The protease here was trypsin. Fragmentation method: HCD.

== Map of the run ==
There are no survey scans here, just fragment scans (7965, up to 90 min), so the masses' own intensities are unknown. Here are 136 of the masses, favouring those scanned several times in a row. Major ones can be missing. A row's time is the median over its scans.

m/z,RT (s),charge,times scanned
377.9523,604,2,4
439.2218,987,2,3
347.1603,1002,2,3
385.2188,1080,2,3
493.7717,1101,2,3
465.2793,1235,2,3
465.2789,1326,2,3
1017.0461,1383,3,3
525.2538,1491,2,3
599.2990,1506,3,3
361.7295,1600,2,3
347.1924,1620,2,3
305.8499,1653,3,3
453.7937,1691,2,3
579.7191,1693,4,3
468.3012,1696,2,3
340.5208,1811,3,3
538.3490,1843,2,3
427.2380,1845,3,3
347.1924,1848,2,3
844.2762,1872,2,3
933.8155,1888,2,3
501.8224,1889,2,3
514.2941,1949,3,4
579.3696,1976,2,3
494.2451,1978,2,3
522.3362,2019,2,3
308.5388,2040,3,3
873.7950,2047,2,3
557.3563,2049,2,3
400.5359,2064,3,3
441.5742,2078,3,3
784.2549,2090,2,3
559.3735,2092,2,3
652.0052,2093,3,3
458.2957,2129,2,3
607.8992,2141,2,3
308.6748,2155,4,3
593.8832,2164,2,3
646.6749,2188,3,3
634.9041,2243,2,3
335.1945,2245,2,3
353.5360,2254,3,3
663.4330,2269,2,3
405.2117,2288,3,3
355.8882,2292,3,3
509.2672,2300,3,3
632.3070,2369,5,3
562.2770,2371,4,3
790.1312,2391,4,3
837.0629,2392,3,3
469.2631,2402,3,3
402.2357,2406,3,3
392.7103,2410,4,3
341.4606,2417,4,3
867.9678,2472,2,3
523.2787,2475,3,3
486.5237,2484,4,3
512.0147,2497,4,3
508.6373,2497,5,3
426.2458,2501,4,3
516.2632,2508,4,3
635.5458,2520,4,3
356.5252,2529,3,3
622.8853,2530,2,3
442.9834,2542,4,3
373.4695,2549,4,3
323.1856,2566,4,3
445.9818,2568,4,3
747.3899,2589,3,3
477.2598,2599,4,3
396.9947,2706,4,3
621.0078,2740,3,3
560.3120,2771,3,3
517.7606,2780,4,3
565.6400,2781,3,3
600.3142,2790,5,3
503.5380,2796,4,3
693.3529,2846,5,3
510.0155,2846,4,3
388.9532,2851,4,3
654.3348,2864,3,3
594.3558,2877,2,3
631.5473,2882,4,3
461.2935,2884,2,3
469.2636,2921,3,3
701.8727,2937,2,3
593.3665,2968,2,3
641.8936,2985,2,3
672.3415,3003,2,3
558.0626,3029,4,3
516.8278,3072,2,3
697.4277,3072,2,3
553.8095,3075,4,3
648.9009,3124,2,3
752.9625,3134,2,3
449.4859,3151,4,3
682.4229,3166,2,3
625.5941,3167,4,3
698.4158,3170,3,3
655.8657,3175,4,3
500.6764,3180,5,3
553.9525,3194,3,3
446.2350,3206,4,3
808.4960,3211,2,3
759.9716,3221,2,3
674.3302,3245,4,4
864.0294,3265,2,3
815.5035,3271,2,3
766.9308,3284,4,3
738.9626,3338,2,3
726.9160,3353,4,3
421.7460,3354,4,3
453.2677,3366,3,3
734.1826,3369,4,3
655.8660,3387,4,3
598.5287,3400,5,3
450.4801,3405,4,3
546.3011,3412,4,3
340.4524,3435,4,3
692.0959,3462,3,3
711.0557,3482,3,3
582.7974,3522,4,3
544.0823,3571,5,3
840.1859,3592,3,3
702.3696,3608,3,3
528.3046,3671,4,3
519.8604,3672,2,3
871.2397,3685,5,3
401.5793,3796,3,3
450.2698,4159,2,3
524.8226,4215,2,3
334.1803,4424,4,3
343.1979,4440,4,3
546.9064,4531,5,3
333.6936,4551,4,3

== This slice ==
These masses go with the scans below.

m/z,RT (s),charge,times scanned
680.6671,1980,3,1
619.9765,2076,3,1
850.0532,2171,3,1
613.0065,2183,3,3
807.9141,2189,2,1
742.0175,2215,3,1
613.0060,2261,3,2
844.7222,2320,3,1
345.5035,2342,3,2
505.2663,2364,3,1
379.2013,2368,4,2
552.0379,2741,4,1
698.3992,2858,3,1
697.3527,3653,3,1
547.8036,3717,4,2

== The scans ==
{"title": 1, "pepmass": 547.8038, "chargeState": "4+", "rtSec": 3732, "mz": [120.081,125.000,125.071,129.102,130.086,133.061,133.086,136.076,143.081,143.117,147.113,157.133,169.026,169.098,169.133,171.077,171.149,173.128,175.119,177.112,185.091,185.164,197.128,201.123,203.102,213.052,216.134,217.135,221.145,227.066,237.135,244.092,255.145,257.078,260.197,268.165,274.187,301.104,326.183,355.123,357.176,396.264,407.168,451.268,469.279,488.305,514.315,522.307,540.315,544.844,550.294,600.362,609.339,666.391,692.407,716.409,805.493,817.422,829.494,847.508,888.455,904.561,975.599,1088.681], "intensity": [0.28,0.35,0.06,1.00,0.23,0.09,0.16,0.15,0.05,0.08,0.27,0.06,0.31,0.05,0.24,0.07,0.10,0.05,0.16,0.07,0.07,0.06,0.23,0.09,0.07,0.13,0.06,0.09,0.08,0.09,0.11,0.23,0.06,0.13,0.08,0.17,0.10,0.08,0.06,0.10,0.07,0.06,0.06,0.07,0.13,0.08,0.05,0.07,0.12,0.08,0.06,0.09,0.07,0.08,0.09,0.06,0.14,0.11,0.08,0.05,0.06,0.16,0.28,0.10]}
Annotation: 147.113 -> y1, 260.197 -> y2, 692.407 -> y5, 805.493 -> y6, 904.561 -> y7, 975.599 -> y8, 488.305 -> y8^2+, 1088.681 -> y9, 544.844 -> y9^2+, 666.391 -> y11^2+, 469.279 -> b5, 540.315 -> b6, 129.102 -> y1-18, 130.086 -> y1-17, 600.362 -> y10-17^2+, 255.145 -> b3-18, 451.268 -> b5-18, 522.307 -> b6-18, 609.339 -> b7-18, 268.165 -> PVA internal, 357.176 -> DQL internal, 120.081 -> immonium F
Sequence: GSKPVASTEDQLAVIREFIK
Match probability: 99%

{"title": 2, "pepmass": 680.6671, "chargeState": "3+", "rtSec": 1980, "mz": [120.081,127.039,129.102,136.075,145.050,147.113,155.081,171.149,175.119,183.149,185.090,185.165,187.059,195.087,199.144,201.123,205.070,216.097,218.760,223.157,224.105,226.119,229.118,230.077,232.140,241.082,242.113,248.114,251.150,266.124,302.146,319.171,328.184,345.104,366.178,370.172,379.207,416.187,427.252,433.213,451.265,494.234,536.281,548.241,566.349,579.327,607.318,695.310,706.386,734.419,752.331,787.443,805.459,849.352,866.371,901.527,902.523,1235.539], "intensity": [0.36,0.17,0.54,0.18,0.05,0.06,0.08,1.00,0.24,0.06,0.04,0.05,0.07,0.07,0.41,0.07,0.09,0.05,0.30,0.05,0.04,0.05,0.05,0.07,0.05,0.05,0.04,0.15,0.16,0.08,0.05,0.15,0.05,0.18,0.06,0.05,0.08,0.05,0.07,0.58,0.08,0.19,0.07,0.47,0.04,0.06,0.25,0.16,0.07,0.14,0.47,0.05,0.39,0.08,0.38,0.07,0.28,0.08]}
Annotation: 175.119 -> y1, 232.140 -> y2, 319.171 -> y3, 433.213 -> y4, 548.241 -> y5, 695.310 -> y6, 752.331 -> y7, 866.371 -> y8, 1235.539 -> y12, 199.144 -> b2, 427.252 -> b4, 734.419 -> b7, 805.459 -> b8, 302.146 -> y3-17, 416.187 -> y4-17, 849.352 -> y8-17, 787.443 -> b8-18, 171.149 -> a2, 155.081 -> PG internal, 195.087 -> HG internal, 201.123 -> ID-28 internal, 216.097 -> SQ internal, 226.119 -> GAP internal, 229.118 -> ID internal, 230.077 -> DN internal, 242.113 -> PGS internal, 251.150 -> LH internal, 266.124 -> HGA internal, 328.184 -> VID internal, 366.178 -> DLH internal, 370.172 -> PGSQ internal, 379.207 -> LHGA internal, 120.081 -> immonium F
Sequence: VVIDLHGAPGSQNGFDNSGR
Match probability: 99%

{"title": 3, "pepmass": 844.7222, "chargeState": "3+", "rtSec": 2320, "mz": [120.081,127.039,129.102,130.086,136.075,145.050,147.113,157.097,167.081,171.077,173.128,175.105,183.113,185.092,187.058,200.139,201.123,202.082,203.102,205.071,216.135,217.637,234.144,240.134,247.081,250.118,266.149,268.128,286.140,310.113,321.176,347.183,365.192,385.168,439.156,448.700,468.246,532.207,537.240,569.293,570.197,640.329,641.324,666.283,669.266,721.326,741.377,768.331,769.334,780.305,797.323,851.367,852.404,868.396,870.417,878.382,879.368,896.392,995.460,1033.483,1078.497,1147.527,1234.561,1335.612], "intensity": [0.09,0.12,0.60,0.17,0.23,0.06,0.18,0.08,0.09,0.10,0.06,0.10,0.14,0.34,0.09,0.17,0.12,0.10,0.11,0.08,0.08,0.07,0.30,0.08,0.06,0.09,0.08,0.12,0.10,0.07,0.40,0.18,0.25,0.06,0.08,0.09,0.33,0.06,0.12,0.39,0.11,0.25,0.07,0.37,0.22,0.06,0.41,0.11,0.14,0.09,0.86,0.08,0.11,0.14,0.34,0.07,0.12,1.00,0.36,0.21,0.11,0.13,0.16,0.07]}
Annotation: 147.113 -> y1, 234.144 -> y2, 321.176 -> y3, 468.246 -> y4, 569.293 -> y5, 640.329 -> y6, 741.377 -> y7, 870.417 -> y8, 1033.483 -> y9, 1147.527 -> y10, 1234.561 -> y11, 1335.612 -> y12, 365.192 -> b3, 537.240 -> b5, 666.283 -> b6, 797.323 -> b7, 896.392 -> b8, 448.700 -> b8^2+, 995.460 -> b9, 129.102 -> y1-18, 130.086 -> y1-17, 216.135 -> y2-18, 852.404 -> y8-18, 347.183 -> b3-18, 878.382 -> b8-18, 879.368 -> b8-17, 1078.497 -> b10-18, 200.139 -> a2, 769.334 -> a7, 868.396 -> a8, 173.128 -> VT-28 internal, 183.113 -> VT-18 internal, 185.092 -> TT-18 internal, 201.123 -> VT internal, 202.082 -> SN internal, 203.102 -> TT internal, 310.113 -> HGD internal, 439.156 -> HGDE internal, 120.081 -> immonium F, 136.075 -> immonium Y
Sequence: NIHGDEMVVTTTSNYETATFSSK
Match probability: 99%

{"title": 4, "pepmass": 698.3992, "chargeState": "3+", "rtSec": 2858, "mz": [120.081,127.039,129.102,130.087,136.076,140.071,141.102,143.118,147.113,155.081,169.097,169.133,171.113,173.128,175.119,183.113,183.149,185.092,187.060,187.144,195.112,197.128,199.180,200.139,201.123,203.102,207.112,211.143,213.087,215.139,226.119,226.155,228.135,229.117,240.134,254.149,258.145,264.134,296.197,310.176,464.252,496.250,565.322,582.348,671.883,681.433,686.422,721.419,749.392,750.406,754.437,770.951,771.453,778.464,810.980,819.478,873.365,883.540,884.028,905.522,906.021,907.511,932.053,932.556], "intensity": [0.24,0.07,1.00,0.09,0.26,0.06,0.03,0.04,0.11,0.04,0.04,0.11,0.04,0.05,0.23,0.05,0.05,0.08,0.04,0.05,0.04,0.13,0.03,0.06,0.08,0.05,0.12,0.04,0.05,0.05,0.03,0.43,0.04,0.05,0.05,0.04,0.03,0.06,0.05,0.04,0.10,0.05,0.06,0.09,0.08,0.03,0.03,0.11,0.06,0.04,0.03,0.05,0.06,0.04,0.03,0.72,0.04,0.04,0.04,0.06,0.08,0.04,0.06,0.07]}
Annotation: 175.119 -> y1, 582.348 -> y5, 754.437 -> y7, 671.883 -> y13^2+, 721.419 -> y14^2+, 770.951 -> y15^2+, 819.478 -> y16^2+, 932.053 -> y18^2+, 565.322 -> y5-17, 907.511 -> y9-17, 213.087 -> b2-18, 203.102 -> a2, 296.197 -> PVV internal, 120.081 -> immonium F, 771.453 -> y15^2+ iso1, 932.556 -> y18^2+ iso1
Sequence: ETPKPVVSFIAGLTAPPGRR
Match probability: 90%

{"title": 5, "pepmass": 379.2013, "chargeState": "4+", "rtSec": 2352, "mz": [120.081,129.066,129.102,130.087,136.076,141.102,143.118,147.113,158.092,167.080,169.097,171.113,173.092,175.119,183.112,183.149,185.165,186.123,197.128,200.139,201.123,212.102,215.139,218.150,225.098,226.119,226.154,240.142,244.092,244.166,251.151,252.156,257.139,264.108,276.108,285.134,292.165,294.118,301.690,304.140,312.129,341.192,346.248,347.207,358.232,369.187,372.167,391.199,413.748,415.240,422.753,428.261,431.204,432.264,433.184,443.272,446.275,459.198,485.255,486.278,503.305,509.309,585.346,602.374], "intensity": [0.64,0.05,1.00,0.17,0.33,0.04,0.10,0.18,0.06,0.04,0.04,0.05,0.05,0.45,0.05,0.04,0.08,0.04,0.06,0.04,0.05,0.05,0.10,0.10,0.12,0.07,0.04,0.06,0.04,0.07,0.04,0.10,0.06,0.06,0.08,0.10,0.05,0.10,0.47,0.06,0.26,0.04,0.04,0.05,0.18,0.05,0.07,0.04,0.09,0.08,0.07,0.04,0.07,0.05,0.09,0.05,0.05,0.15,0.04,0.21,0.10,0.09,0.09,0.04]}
Annotation: 175.119 -> y1, 432.264 -> y3, 503.305 -> y4, 252.156 -> y4^2+, 602.374 -> y5, 301.690 -> y5^2+, 358.232 -> y6^2+, 422.753 -> y7^2+, 312.129 -> b3, 459.198 -> b4, 158.092 -> y1-17, 415.240 -> y3-17, 486.278 -> y4-17, 585.346 -> y5-17, 413.748 -> y7-18^2+, 294.118 -> b3-18, 431.204 -> a4, 143.118 -> VA-28 internal, 171.113 -> VA internal, 173.092 -> AT internal, 212.102 -> PN internal, 225.098 -> SH internal, 244.092 -> NE internal, 257.139 -> HF-28 internal, 285.134 -> HF internal, 372.167 -> SHF internal, 428.261 -> VATR internal, 120.081 -> immonium F
Sequence: SSHFPNEIVATRR
Match probability: 99%

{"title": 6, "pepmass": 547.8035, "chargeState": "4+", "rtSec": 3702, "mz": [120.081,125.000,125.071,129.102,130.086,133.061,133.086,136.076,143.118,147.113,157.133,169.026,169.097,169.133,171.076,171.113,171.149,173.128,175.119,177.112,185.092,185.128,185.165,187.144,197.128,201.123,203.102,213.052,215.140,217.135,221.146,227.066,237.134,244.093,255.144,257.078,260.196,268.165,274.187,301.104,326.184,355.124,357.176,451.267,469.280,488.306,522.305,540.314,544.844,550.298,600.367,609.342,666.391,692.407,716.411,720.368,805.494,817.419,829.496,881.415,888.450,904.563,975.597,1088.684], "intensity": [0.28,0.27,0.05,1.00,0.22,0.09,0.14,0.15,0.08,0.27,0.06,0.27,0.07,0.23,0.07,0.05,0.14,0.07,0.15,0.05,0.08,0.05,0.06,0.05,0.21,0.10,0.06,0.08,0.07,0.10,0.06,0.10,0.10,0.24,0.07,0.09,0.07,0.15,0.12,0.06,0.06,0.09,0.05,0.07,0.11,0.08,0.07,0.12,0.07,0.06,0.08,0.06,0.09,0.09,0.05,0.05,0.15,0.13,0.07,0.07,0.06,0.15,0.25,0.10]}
The same precursor as scan 1. Recurring here: that scan's y5, y6, y7, y8, y8^2+, y9, y9^2+ and y11^2+.
Annotation: 147.113 -> y1, 260.196 -> y2, 692.407 -> y5, 805.494 -> y6, 904.563 -> y7, 975.597 -> y8, 488.306 -> y8^2+, 1088.684 -> y9, 544.844 -> y9^2+, 666.391 -> y11^2+, 550.298 -> y14^3+, 469.280 -> b5, 540.314 -> b6, 129.102 -> y1-18, 130.086 -> y1-17, 600.367 -> y10-17^2+, 255.144 -> b3-18, 451.267 -> b5-18, 522.305 -> b6-18, 609.342 -> b7-18, 268.165 -> PVA internal, 357.176 -> DQL internal, 120.081 -> immonium F
Sequence: GSKPVASTEDQLAVIREFIK
Match probability: 99%

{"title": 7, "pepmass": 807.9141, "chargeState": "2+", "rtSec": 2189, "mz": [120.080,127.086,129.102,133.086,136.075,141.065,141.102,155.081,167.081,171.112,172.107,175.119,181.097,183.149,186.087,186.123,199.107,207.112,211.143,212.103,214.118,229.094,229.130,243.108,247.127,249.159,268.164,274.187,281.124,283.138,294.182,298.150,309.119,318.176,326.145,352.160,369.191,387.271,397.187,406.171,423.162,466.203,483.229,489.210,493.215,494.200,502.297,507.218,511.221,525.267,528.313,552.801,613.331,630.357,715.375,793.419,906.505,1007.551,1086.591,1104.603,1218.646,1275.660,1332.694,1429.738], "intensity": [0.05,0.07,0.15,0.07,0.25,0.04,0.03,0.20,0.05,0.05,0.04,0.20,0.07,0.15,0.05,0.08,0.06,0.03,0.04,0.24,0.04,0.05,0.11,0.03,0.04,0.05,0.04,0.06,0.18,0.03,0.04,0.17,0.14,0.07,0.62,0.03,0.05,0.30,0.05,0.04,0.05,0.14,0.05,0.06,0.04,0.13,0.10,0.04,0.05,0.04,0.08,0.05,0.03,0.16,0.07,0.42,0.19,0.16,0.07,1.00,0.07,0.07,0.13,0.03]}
Annotation: 175.119 -> y1, 274.187 -> y2, 1104.603 -> y9, 552.801 -> y9^2+, 1218.646 -> y10, 243.108 -> b3, 397.187 -> b5, 511.221 -> b6, 1086.591 -> y9-18, 493.215 -> b6-18, 494.200 -> b6-17, 483.229 -> a6, 186.087 -> GAG internal, 283.138 -> GAGP internal, 120.080 -> immonium F
Sequence: NGAGPNILVDNEFVR
Match probability: 60%
Alternatives: NAGGPNILVDNEFVR, 25%

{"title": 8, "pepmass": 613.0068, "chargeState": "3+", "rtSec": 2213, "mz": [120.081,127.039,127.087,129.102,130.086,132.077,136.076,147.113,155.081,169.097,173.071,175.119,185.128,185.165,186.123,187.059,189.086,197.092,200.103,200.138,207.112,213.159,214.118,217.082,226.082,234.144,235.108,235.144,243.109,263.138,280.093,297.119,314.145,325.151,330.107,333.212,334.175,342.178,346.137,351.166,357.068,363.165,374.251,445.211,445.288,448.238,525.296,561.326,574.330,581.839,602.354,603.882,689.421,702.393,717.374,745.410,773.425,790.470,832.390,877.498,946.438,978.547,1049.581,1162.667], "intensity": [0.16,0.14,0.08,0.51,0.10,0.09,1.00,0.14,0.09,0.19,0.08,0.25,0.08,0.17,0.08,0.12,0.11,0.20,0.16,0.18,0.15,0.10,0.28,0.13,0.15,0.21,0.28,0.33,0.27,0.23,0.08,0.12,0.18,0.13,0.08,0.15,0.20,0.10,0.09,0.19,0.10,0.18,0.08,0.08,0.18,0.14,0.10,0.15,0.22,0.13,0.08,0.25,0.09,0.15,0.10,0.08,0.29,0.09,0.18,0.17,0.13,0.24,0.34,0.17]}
Annotation: 147.113 -> y1, 234.144 -> y2, 333.212 -> y3, 448.238 -> y4, 561.326 -> y5, 689.421 -> y6, 790.470 -> y7, 877.498 -> y8, 978.547 -> y9, 1049.581 -> y10, 525.296 -> y10^2+, 1162.667 -> y11, 581.839 -> y11^2+, 214.118 -> b2, 342.178 -> b3, 129.102 -> y1-18, 130.086 -> y1-17, 197.092 -> b2-17, 325.151 -> b3-17, 186.123 -> a2, 314.145 -> NQA internal, 334.175 -> AYV internal, 363.165 -> QAY internal, 136.076 -> immonium Y
Sequence: VNQAYVIATSTKIDVSK
Match probability: 99%

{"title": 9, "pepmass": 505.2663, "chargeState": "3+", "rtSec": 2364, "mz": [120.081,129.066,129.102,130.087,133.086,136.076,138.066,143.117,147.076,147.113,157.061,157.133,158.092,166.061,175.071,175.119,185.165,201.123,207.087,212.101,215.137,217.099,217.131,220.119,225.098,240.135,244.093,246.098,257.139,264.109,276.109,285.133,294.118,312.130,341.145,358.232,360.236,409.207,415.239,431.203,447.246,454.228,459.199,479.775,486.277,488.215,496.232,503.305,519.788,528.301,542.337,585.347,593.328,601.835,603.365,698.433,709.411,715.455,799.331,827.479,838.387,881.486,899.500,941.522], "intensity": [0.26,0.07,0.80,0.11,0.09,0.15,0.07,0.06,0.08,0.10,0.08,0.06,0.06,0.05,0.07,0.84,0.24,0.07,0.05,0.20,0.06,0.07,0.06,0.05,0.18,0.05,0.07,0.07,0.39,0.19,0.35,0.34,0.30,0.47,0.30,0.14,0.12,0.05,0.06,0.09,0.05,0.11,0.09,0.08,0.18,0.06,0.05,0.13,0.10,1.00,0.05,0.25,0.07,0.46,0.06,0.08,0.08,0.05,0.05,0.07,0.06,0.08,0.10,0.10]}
The same neutral mass as scan 5, at another charge and at about the same time. Recurring here: scan 5's b3, b4, y1, y4 and y6^2+.
Annotation: 175.119 -> y1, 503.305 -> y4, 715.455 -> y6, 358.232 -> y6^2+, 479.775 -> y8^2+, 528.301 -> y9^2+, 601.835 -> y10^2+, 447.246 -> y11^3+, 175.071 -> b2, 312.130 -> b3, 459.199 -> b4, 799.331 -> b7, 158.092 -> y1-17, 415.239 -> y3-17, 486.277 -> y4-17, 585.347 -> y5-17, 698.433 -> y6-17, 827.479 -> y7-17, 941.522 -> y8-17, 519.788 -> y9-17^2+, 157.061 -> b2-18, 294.118 -> b3-18, 147.076 -> a2, 431.203 -> a4, 207.087 -> SH-18 internal, 212.101 -> PN internal, 225.098 -> SH internal, 244.093 -> NE internal, 257.139 -> HF-28 internal, 285.133 -> HF internal, 341.145 -> PNE internal, 454.228 -> PNEI internal, 488.215 -> FPNE internal, 496.232 -> HFPN internal, 120.081 -> immonium F
Sequence: SSHFPNEIVATRR
Match probability: 99%

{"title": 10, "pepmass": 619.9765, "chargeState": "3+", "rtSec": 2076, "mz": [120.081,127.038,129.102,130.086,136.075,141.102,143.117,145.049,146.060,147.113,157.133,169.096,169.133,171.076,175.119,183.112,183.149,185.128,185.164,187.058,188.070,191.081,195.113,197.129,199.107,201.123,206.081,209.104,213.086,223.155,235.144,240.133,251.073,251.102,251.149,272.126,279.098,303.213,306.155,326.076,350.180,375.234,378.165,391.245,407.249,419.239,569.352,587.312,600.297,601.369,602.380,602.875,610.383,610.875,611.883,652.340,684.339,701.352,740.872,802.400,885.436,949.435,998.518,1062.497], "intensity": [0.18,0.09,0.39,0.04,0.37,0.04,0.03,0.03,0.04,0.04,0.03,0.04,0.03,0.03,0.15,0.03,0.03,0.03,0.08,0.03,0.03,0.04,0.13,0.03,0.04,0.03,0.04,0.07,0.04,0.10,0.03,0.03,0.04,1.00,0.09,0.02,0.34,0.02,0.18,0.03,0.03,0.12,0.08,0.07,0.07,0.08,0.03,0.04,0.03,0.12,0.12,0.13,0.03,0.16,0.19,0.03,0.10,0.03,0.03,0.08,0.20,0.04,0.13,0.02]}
Annotation: 175.119 -> y1, 375.234 -> y3, 587.312 -> y5, 701.352 -> y6, 802.400 -> y7, 949.435 -> y8, 600.297 -> y10^2+, 684.339 -> y12^2+, 740.872 -> y13^2+, 279.098 -> b2, 378.165 -> b3, 885.436 -> y8-64, 998.518 -> y9-64, 652.340 -> y12-64^2+, 251.102 -> a2, 141.102 -> PA-28 internal, 169.096 -> PA internal, 183.112 -> VT-18 internal, 201.123 -> VT internal, 209.104 -> AH internal, 213.086 -> PD internal, 223.155 -> HI-28 internal, 251.149 -> HI internal, 306.155 -> PAH internal, 419.239 -> LPAH internal, 136.075 -> immonium Y
Sequence: DYVLPAHIM(+15.99)TNPDVTR
Match probability: 99%

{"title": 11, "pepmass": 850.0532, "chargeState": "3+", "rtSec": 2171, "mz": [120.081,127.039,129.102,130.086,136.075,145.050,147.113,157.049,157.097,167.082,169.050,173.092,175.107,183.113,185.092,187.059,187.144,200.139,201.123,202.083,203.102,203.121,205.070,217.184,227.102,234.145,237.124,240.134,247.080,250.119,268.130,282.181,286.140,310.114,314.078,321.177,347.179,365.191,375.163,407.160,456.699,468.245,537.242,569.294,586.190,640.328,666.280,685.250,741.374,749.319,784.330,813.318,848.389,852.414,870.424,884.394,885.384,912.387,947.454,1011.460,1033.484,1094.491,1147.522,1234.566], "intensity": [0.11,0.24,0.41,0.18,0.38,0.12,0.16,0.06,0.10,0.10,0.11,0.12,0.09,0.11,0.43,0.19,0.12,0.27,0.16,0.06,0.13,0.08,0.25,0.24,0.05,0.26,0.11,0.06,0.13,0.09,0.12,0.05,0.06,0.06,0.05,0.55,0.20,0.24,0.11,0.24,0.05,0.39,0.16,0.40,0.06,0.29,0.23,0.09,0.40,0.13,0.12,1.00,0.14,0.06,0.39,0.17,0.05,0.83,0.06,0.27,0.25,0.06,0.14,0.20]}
Relative to scan 3, this peptide measures about 15.99 Da heavier. Recurring here: scan 3's y4, y5, y6, y7, y8, y9, y10 and y11. Moved by the same mass, divided by the ion's charge: that scan's b7 to 813.318, b8 to 912.387, b8^2+ to 456.699, b9 to 1011.460.
Annotation: 147.113 -> y1, 234.145 -> y2, 321.177 -> y3, 468.245 -> y4, 569.294 -> y5, 640.328 -> y6, 741.374 -> y7, 870.424 -> y8, 1033.484 -> y9, 1147.522 -> y10, 1234.566 -> y11, 365.191 -> b3, 537.242 -> b5, 666.280 -> b6, 813.318 -> b7, 407.160 -> b7^2+, 912.387 -> b8, 456.699 -> b8^2+, 1011.460 -> b9, 129.102 -> y1-18, 130.086 -> y1-17, 852.414 -> y8-18, 347.179 -> b3-18, 749.319 -> b7-64, 848.389 -> b8-64, 947.454 -> b9-64, 1094.491 -> b10-18, 200.139 -> a2, 884.394 -> a8, 173.092 -> TA internal, 175.107 -> TT-28 internal, 183.113 -> VT-18 internal, 185.092 -> TT-18 internal, 201.123 -> VT internal, 202.083 -> SN internal, 203.102 -> TT internal, 310.114 -> HGD internal, 120.081 -> immonium F, 136.075 -> immonium Y
Sequence: NIHGDEM(+15.99)VVTTTSNYETATFSSK
Match probability: 99%

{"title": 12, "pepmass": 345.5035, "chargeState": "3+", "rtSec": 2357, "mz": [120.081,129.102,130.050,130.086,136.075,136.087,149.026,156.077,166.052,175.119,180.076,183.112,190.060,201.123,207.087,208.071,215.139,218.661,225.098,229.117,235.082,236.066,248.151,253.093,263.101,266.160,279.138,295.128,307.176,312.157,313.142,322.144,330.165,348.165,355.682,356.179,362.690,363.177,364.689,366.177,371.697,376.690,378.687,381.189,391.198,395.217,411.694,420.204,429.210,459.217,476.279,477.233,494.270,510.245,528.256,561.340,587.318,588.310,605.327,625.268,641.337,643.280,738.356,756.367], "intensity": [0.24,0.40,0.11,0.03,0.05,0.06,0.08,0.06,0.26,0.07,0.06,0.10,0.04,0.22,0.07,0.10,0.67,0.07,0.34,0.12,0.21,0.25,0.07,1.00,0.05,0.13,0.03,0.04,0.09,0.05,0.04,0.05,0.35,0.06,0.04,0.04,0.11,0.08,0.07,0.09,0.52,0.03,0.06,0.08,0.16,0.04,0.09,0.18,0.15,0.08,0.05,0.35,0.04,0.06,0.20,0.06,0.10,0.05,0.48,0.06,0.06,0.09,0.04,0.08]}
Annotation: 166.052 -> y1, 279.138 -> y2, 229.117 -> b2, 366.177 -> b3, 494.270 -> b4, 641.337 -> b5, 756.367 -> b6, 378.687 -> b6^2+, 215.139 -> y2-64, 330.165 -> y3-64, 477.233 -> y4-64, 605.327 -> y5-64, 348.165 -> b3-18, 738.356 -> b6-18, 201.123 -> a2, 120.081 -> immonium F
Sequence: LDHKFDLM(+15.99)
Match probability: 85%
Alternatives: other, 15%

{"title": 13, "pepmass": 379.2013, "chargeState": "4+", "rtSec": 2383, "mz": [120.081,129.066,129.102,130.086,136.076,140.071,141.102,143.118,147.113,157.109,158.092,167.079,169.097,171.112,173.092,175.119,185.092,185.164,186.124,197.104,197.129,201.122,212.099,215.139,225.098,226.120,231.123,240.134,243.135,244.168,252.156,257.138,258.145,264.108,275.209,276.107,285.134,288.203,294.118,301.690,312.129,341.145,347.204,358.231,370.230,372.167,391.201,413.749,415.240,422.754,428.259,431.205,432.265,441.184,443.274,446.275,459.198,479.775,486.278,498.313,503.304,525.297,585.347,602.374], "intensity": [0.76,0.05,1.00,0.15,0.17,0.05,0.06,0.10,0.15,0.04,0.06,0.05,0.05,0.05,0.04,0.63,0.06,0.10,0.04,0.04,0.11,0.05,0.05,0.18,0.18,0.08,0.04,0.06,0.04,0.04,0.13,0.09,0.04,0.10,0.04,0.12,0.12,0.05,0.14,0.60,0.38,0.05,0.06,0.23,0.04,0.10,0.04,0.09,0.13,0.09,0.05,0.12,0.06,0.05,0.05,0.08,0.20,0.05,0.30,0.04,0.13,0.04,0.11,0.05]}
The same precursor as scan 5. The peaks in common include scan 5's y1, y3, y4, y4^2+, y5, y5^2+, y6^2+ and y7^2+.
Annotation: 175.119 -> y1, 432.265 -> y3, 503.304 -> y4, 252.156 -> y4^2+, 602.374 -> y5, 301.690 -> y5^2+, 358.231 -> y6^2+, 422.754 -> y7^2+, 479.775 -> y8^2+, 312.129 -> b3, 459.198 -> b4, 157.109 -> y1-18, 158.092 -> y1-17, 415.240 -> y3-17, 486.278 -> y4-17, 585.347 -> y5-17, 413.749 -> y7-18^2+, 294.118 -> b3-18, 441.184 -> b4-18, 431.205 -> a4, 143.118 -> VA-28 internal, 171.112 -> VA internal, 173.092 -> AT internal, 197.104 -> SH-28 internal, 215.139 -> EI-28 internal, 225.098 -> SH internal, 243.135 -> EI internal, 257.138 -> HF-28 internal, 285.134 -> HF internal, 341.145 -> PNE internal, 372.167 -> SHF internal, 428.259 -> VATR internal, 120.081 -> immonium F
Sequence: SSHFPNEIVATRR
Match probability: 99%

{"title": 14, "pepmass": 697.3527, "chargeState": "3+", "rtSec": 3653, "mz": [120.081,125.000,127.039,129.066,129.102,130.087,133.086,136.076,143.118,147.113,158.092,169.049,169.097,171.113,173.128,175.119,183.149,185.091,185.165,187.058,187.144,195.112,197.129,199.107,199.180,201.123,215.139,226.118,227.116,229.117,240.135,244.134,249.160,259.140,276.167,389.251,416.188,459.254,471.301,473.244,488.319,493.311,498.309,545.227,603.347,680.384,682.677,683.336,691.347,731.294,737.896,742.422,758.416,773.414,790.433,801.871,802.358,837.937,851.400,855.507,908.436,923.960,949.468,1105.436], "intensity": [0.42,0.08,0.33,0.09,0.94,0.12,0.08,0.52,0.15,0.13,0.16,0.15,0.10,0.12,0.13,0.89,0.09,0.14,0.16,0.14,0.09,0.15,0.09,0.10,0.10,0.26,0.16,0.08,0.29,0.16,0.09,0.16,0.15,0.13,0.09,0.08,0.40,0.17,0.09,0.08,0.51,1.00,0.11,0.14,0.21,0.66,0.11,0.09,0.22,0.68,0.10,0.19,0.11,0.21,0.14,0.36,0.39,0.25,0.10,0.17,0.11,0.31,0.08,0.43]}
Annotation: 175.119 -> y1, 276.167 -> y2, 389.251 -> y3, 488.319 -> y4, 603.347 -> y5, 493.311 -> y8^2+, 680.384 -> y12^2+, 737.896 -> y13^2+, 773.414 -> y14^2+, 837.937 -> y15^2+, 923.960 -> y17^2+, 416.188 -> b4, 545.227 -> b5, 731.294 -> b7, 1105.436 -> b11, 801.871 -> b15^2+, 851.400 -> b16^2+, 158.092 -> y1-17, 259.140 -> y2-17, 742.422 -> y6-17, 855.507 -> y7-17, 227.116 -> b2-17, 949.468 -> b18-18^2+, 691.347 -> precursor-18^3+, 187.144 -> LT-28 internal, 197.129 -> LT-18 internal, 201.123 -> DL-28 internal, 215.139 -> LT internal, 229.117 -> DL internal
Sequence: SRGDEADATSDLLRDVLTR
Match probability: 99%

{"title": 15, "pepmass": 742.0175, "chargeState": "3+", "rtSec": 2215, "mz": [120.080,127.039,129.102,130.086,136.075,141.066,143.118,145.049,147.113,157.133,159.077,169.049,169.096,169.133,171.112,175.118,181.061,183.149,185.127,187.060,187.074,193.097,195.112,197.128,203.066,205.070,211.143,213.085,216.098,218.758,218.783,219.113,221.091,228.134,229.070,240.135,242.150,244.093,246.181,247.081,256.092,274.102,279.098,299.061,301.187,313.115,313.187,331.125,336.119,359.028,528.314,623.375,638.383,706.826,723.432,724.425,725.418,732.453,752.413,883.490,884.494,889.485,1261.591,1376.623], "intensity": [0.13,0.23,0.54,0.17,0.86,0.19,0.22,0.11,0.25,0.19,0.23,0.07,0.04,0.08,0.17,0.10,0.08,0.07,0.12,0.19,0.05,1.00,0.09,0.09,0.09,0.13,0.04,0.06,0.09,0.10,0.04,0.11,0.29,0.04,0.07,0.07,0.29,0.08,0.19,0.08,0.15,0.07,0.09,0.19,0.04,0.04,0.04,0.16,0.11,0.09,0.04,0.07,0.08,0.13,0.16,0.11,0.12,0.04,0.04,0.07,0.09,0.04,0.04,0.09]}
Annotation: 147.113 -> y1, 246.181 -> y2, 623.375 -> y5, 752.413 -> y6, 889.485 -> y7, 1261.591 -> y11, 1376.623 -> y12, 221.091 -> b2, 336.119 -> b3, 129.102 -> y1-18, 130.086 -> y1-17, 193.097 -> a2, 216.098 -> SAG internal, 242.150 -> AGI internal, 244.093 -> GDA internal, 256.092 -> DSA-18 internal, 274.102 -> DSA internal, 313.187 -> AGIA internal, 331.125 -> DSAG internal, 136.075 -> immonium Y
Sequence: GYDSAGIAIDGDAEHETYIVK
Match probability: 90%

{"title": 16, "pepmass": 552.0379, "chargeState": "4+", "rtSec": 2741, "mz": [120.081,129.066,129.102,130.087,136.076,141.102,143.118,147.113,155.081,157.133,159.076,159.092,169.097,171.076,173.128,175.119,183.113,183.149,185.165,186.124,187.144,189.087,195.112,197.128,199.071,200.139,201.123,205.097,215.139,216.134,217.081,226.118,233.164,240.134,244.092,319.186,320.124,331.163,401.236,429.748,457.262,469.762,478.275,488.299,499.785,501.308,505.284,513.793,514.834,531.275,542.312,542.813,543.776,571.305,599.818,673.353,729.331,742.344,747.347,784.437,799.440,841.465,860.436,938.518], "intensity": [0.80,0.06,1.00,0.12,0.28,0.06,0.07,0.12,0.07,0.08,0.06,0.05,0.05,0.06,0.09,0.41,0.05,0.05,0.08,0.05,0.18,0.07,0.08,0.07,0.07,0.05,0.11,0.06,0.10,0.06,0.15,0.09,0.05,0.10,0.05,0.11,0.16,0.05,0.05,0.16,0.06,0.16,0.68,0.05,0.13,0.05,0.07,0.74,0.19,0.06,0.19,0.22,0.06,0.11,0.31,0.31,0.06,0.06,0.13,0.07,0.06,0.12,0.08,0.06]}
Annotation: 175.119 -> y1, 401.236 -> y8^2+, 429.748 -> y9^2+, 478.275 -> y10^2+, 319.186 -> y10^3+, 513.793 -> y11^2+, 571.305 -> y12^2+, 599.818 -> y13^2+, 673.353 -> y14^2+, 216.134 -> b2, 331.163 -> b3, 531.275 -> b5, 747.347 -> b7, 860.436 -> b8, 784.437 -> y8-17, 841.465 -> y9-17, 938.518 -> y10-17, 469.762 -> y10-17^2+, 505.284 -> y11-17^2+, 141.102 -> AP-28 internal, 155.081 -> PG internal, 169.097 -> AP internal, 173.128 -> TV-28 internal, 183.113 -> TV-18 internal, 189.087 -> DT-28 internal, 199.071 -> DT-18 internal, 201.123 -> TV internal, 205.097 -> FG internal, 217.081 -> DT internal, 226.118 -> APG internal, 244.092 -> GDA internal, 320.124 -> FGD internal, 120.081 -> immonium F
Sequence: SKDTVSEIFGDAPGGGGSLVRR
Match probability: 99%

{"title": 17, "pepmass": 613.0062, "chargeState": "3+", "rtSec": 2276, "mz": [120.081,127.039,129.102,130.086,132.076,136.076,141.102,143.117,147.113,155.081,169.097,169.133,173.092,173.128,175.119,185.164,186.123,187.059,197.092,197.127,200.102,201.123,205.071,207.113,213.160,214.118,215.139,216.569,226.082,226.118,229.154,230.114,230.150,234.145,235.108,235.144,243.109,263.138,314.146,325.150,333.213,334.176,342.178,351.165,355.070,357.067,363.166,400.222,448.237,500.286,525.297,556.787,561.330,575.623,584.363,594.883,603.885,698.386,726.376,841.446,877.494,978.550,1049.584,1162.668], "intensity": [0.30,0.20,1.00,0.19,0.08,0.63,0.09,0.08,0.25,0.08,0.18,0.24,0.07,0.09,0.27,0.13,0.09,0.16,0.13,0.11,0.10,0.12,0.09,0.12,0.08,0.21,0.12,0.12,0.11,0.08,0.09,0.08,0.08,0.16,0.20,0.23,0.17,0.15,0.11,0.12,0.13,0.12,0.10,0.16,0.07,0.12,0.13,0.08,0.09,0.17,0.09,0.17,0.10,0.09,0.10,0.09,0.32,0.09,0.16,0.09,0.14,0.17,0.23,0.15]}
Same precursor as scan 8. Shared peaks include that scan's y3, y4, y5, y8, y9, y10, y10^2+ and y11.
Annotation: 147.113 -> y1, 234.145 -> y2, 333.213 -> y3, 448.237 -> y4, 561.330 -> y5, 877.494 -> y8, 978.550 -> y9, 1049.584 -> y10, 525.297 -> y10^2+, 1162.668 -> y11, 214.118 -> b2, 342.178 -> b3, 129.102 -> y1-18, 130.086 -> y1-17, 197.092 -> b2-17, 325.150 -> b3-17, 841.446 -> b8-18, 186.123 -> a2, 314.146 -> NQA internal, 334.176 -> AYV internal, 363.166 -> QAY internal, 136.076 -> immonium Y
Sequence: VNQAYVIATSTKIDVSK
Match probability: 99%

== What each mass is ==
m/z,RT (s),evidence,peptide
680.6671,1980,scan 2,VVIDLHGAPGSQNGFDNSGR
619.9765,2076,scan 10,DYVLPAHIM(+15.99)TNPDVTR
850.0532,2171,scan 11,NIHGDEM(+15.99)VVTTTSNYETATFSSK
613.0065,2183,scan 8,VNQAYVIATSTKIDVSK
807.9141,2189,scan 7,NGAGPNILVDNEFVR (uncertain)
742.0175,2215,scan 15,GYDSAGIAIDGDAEHETYIVK
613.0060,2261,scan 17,VNQAYVIATSTKIDVSK
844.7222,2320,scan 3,NIHGDEMVVTTTSNYETATFSSK
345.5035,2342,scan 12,LDHKFDLM(+15.99)
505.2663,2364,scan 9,SSHFPNEIVATRR
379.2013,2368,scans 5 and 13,SSHFPNEIVATRR
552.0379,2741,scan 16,SKDTVSEIFGDAPGGGGSLVRR
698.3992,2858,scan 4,ETPKPVVSFIAGLTAPPGRR
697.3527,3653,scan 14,SRGDEADATSDLLRDVLTR
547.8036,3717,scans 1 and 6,GSKPVASTEDQLAVIREFIK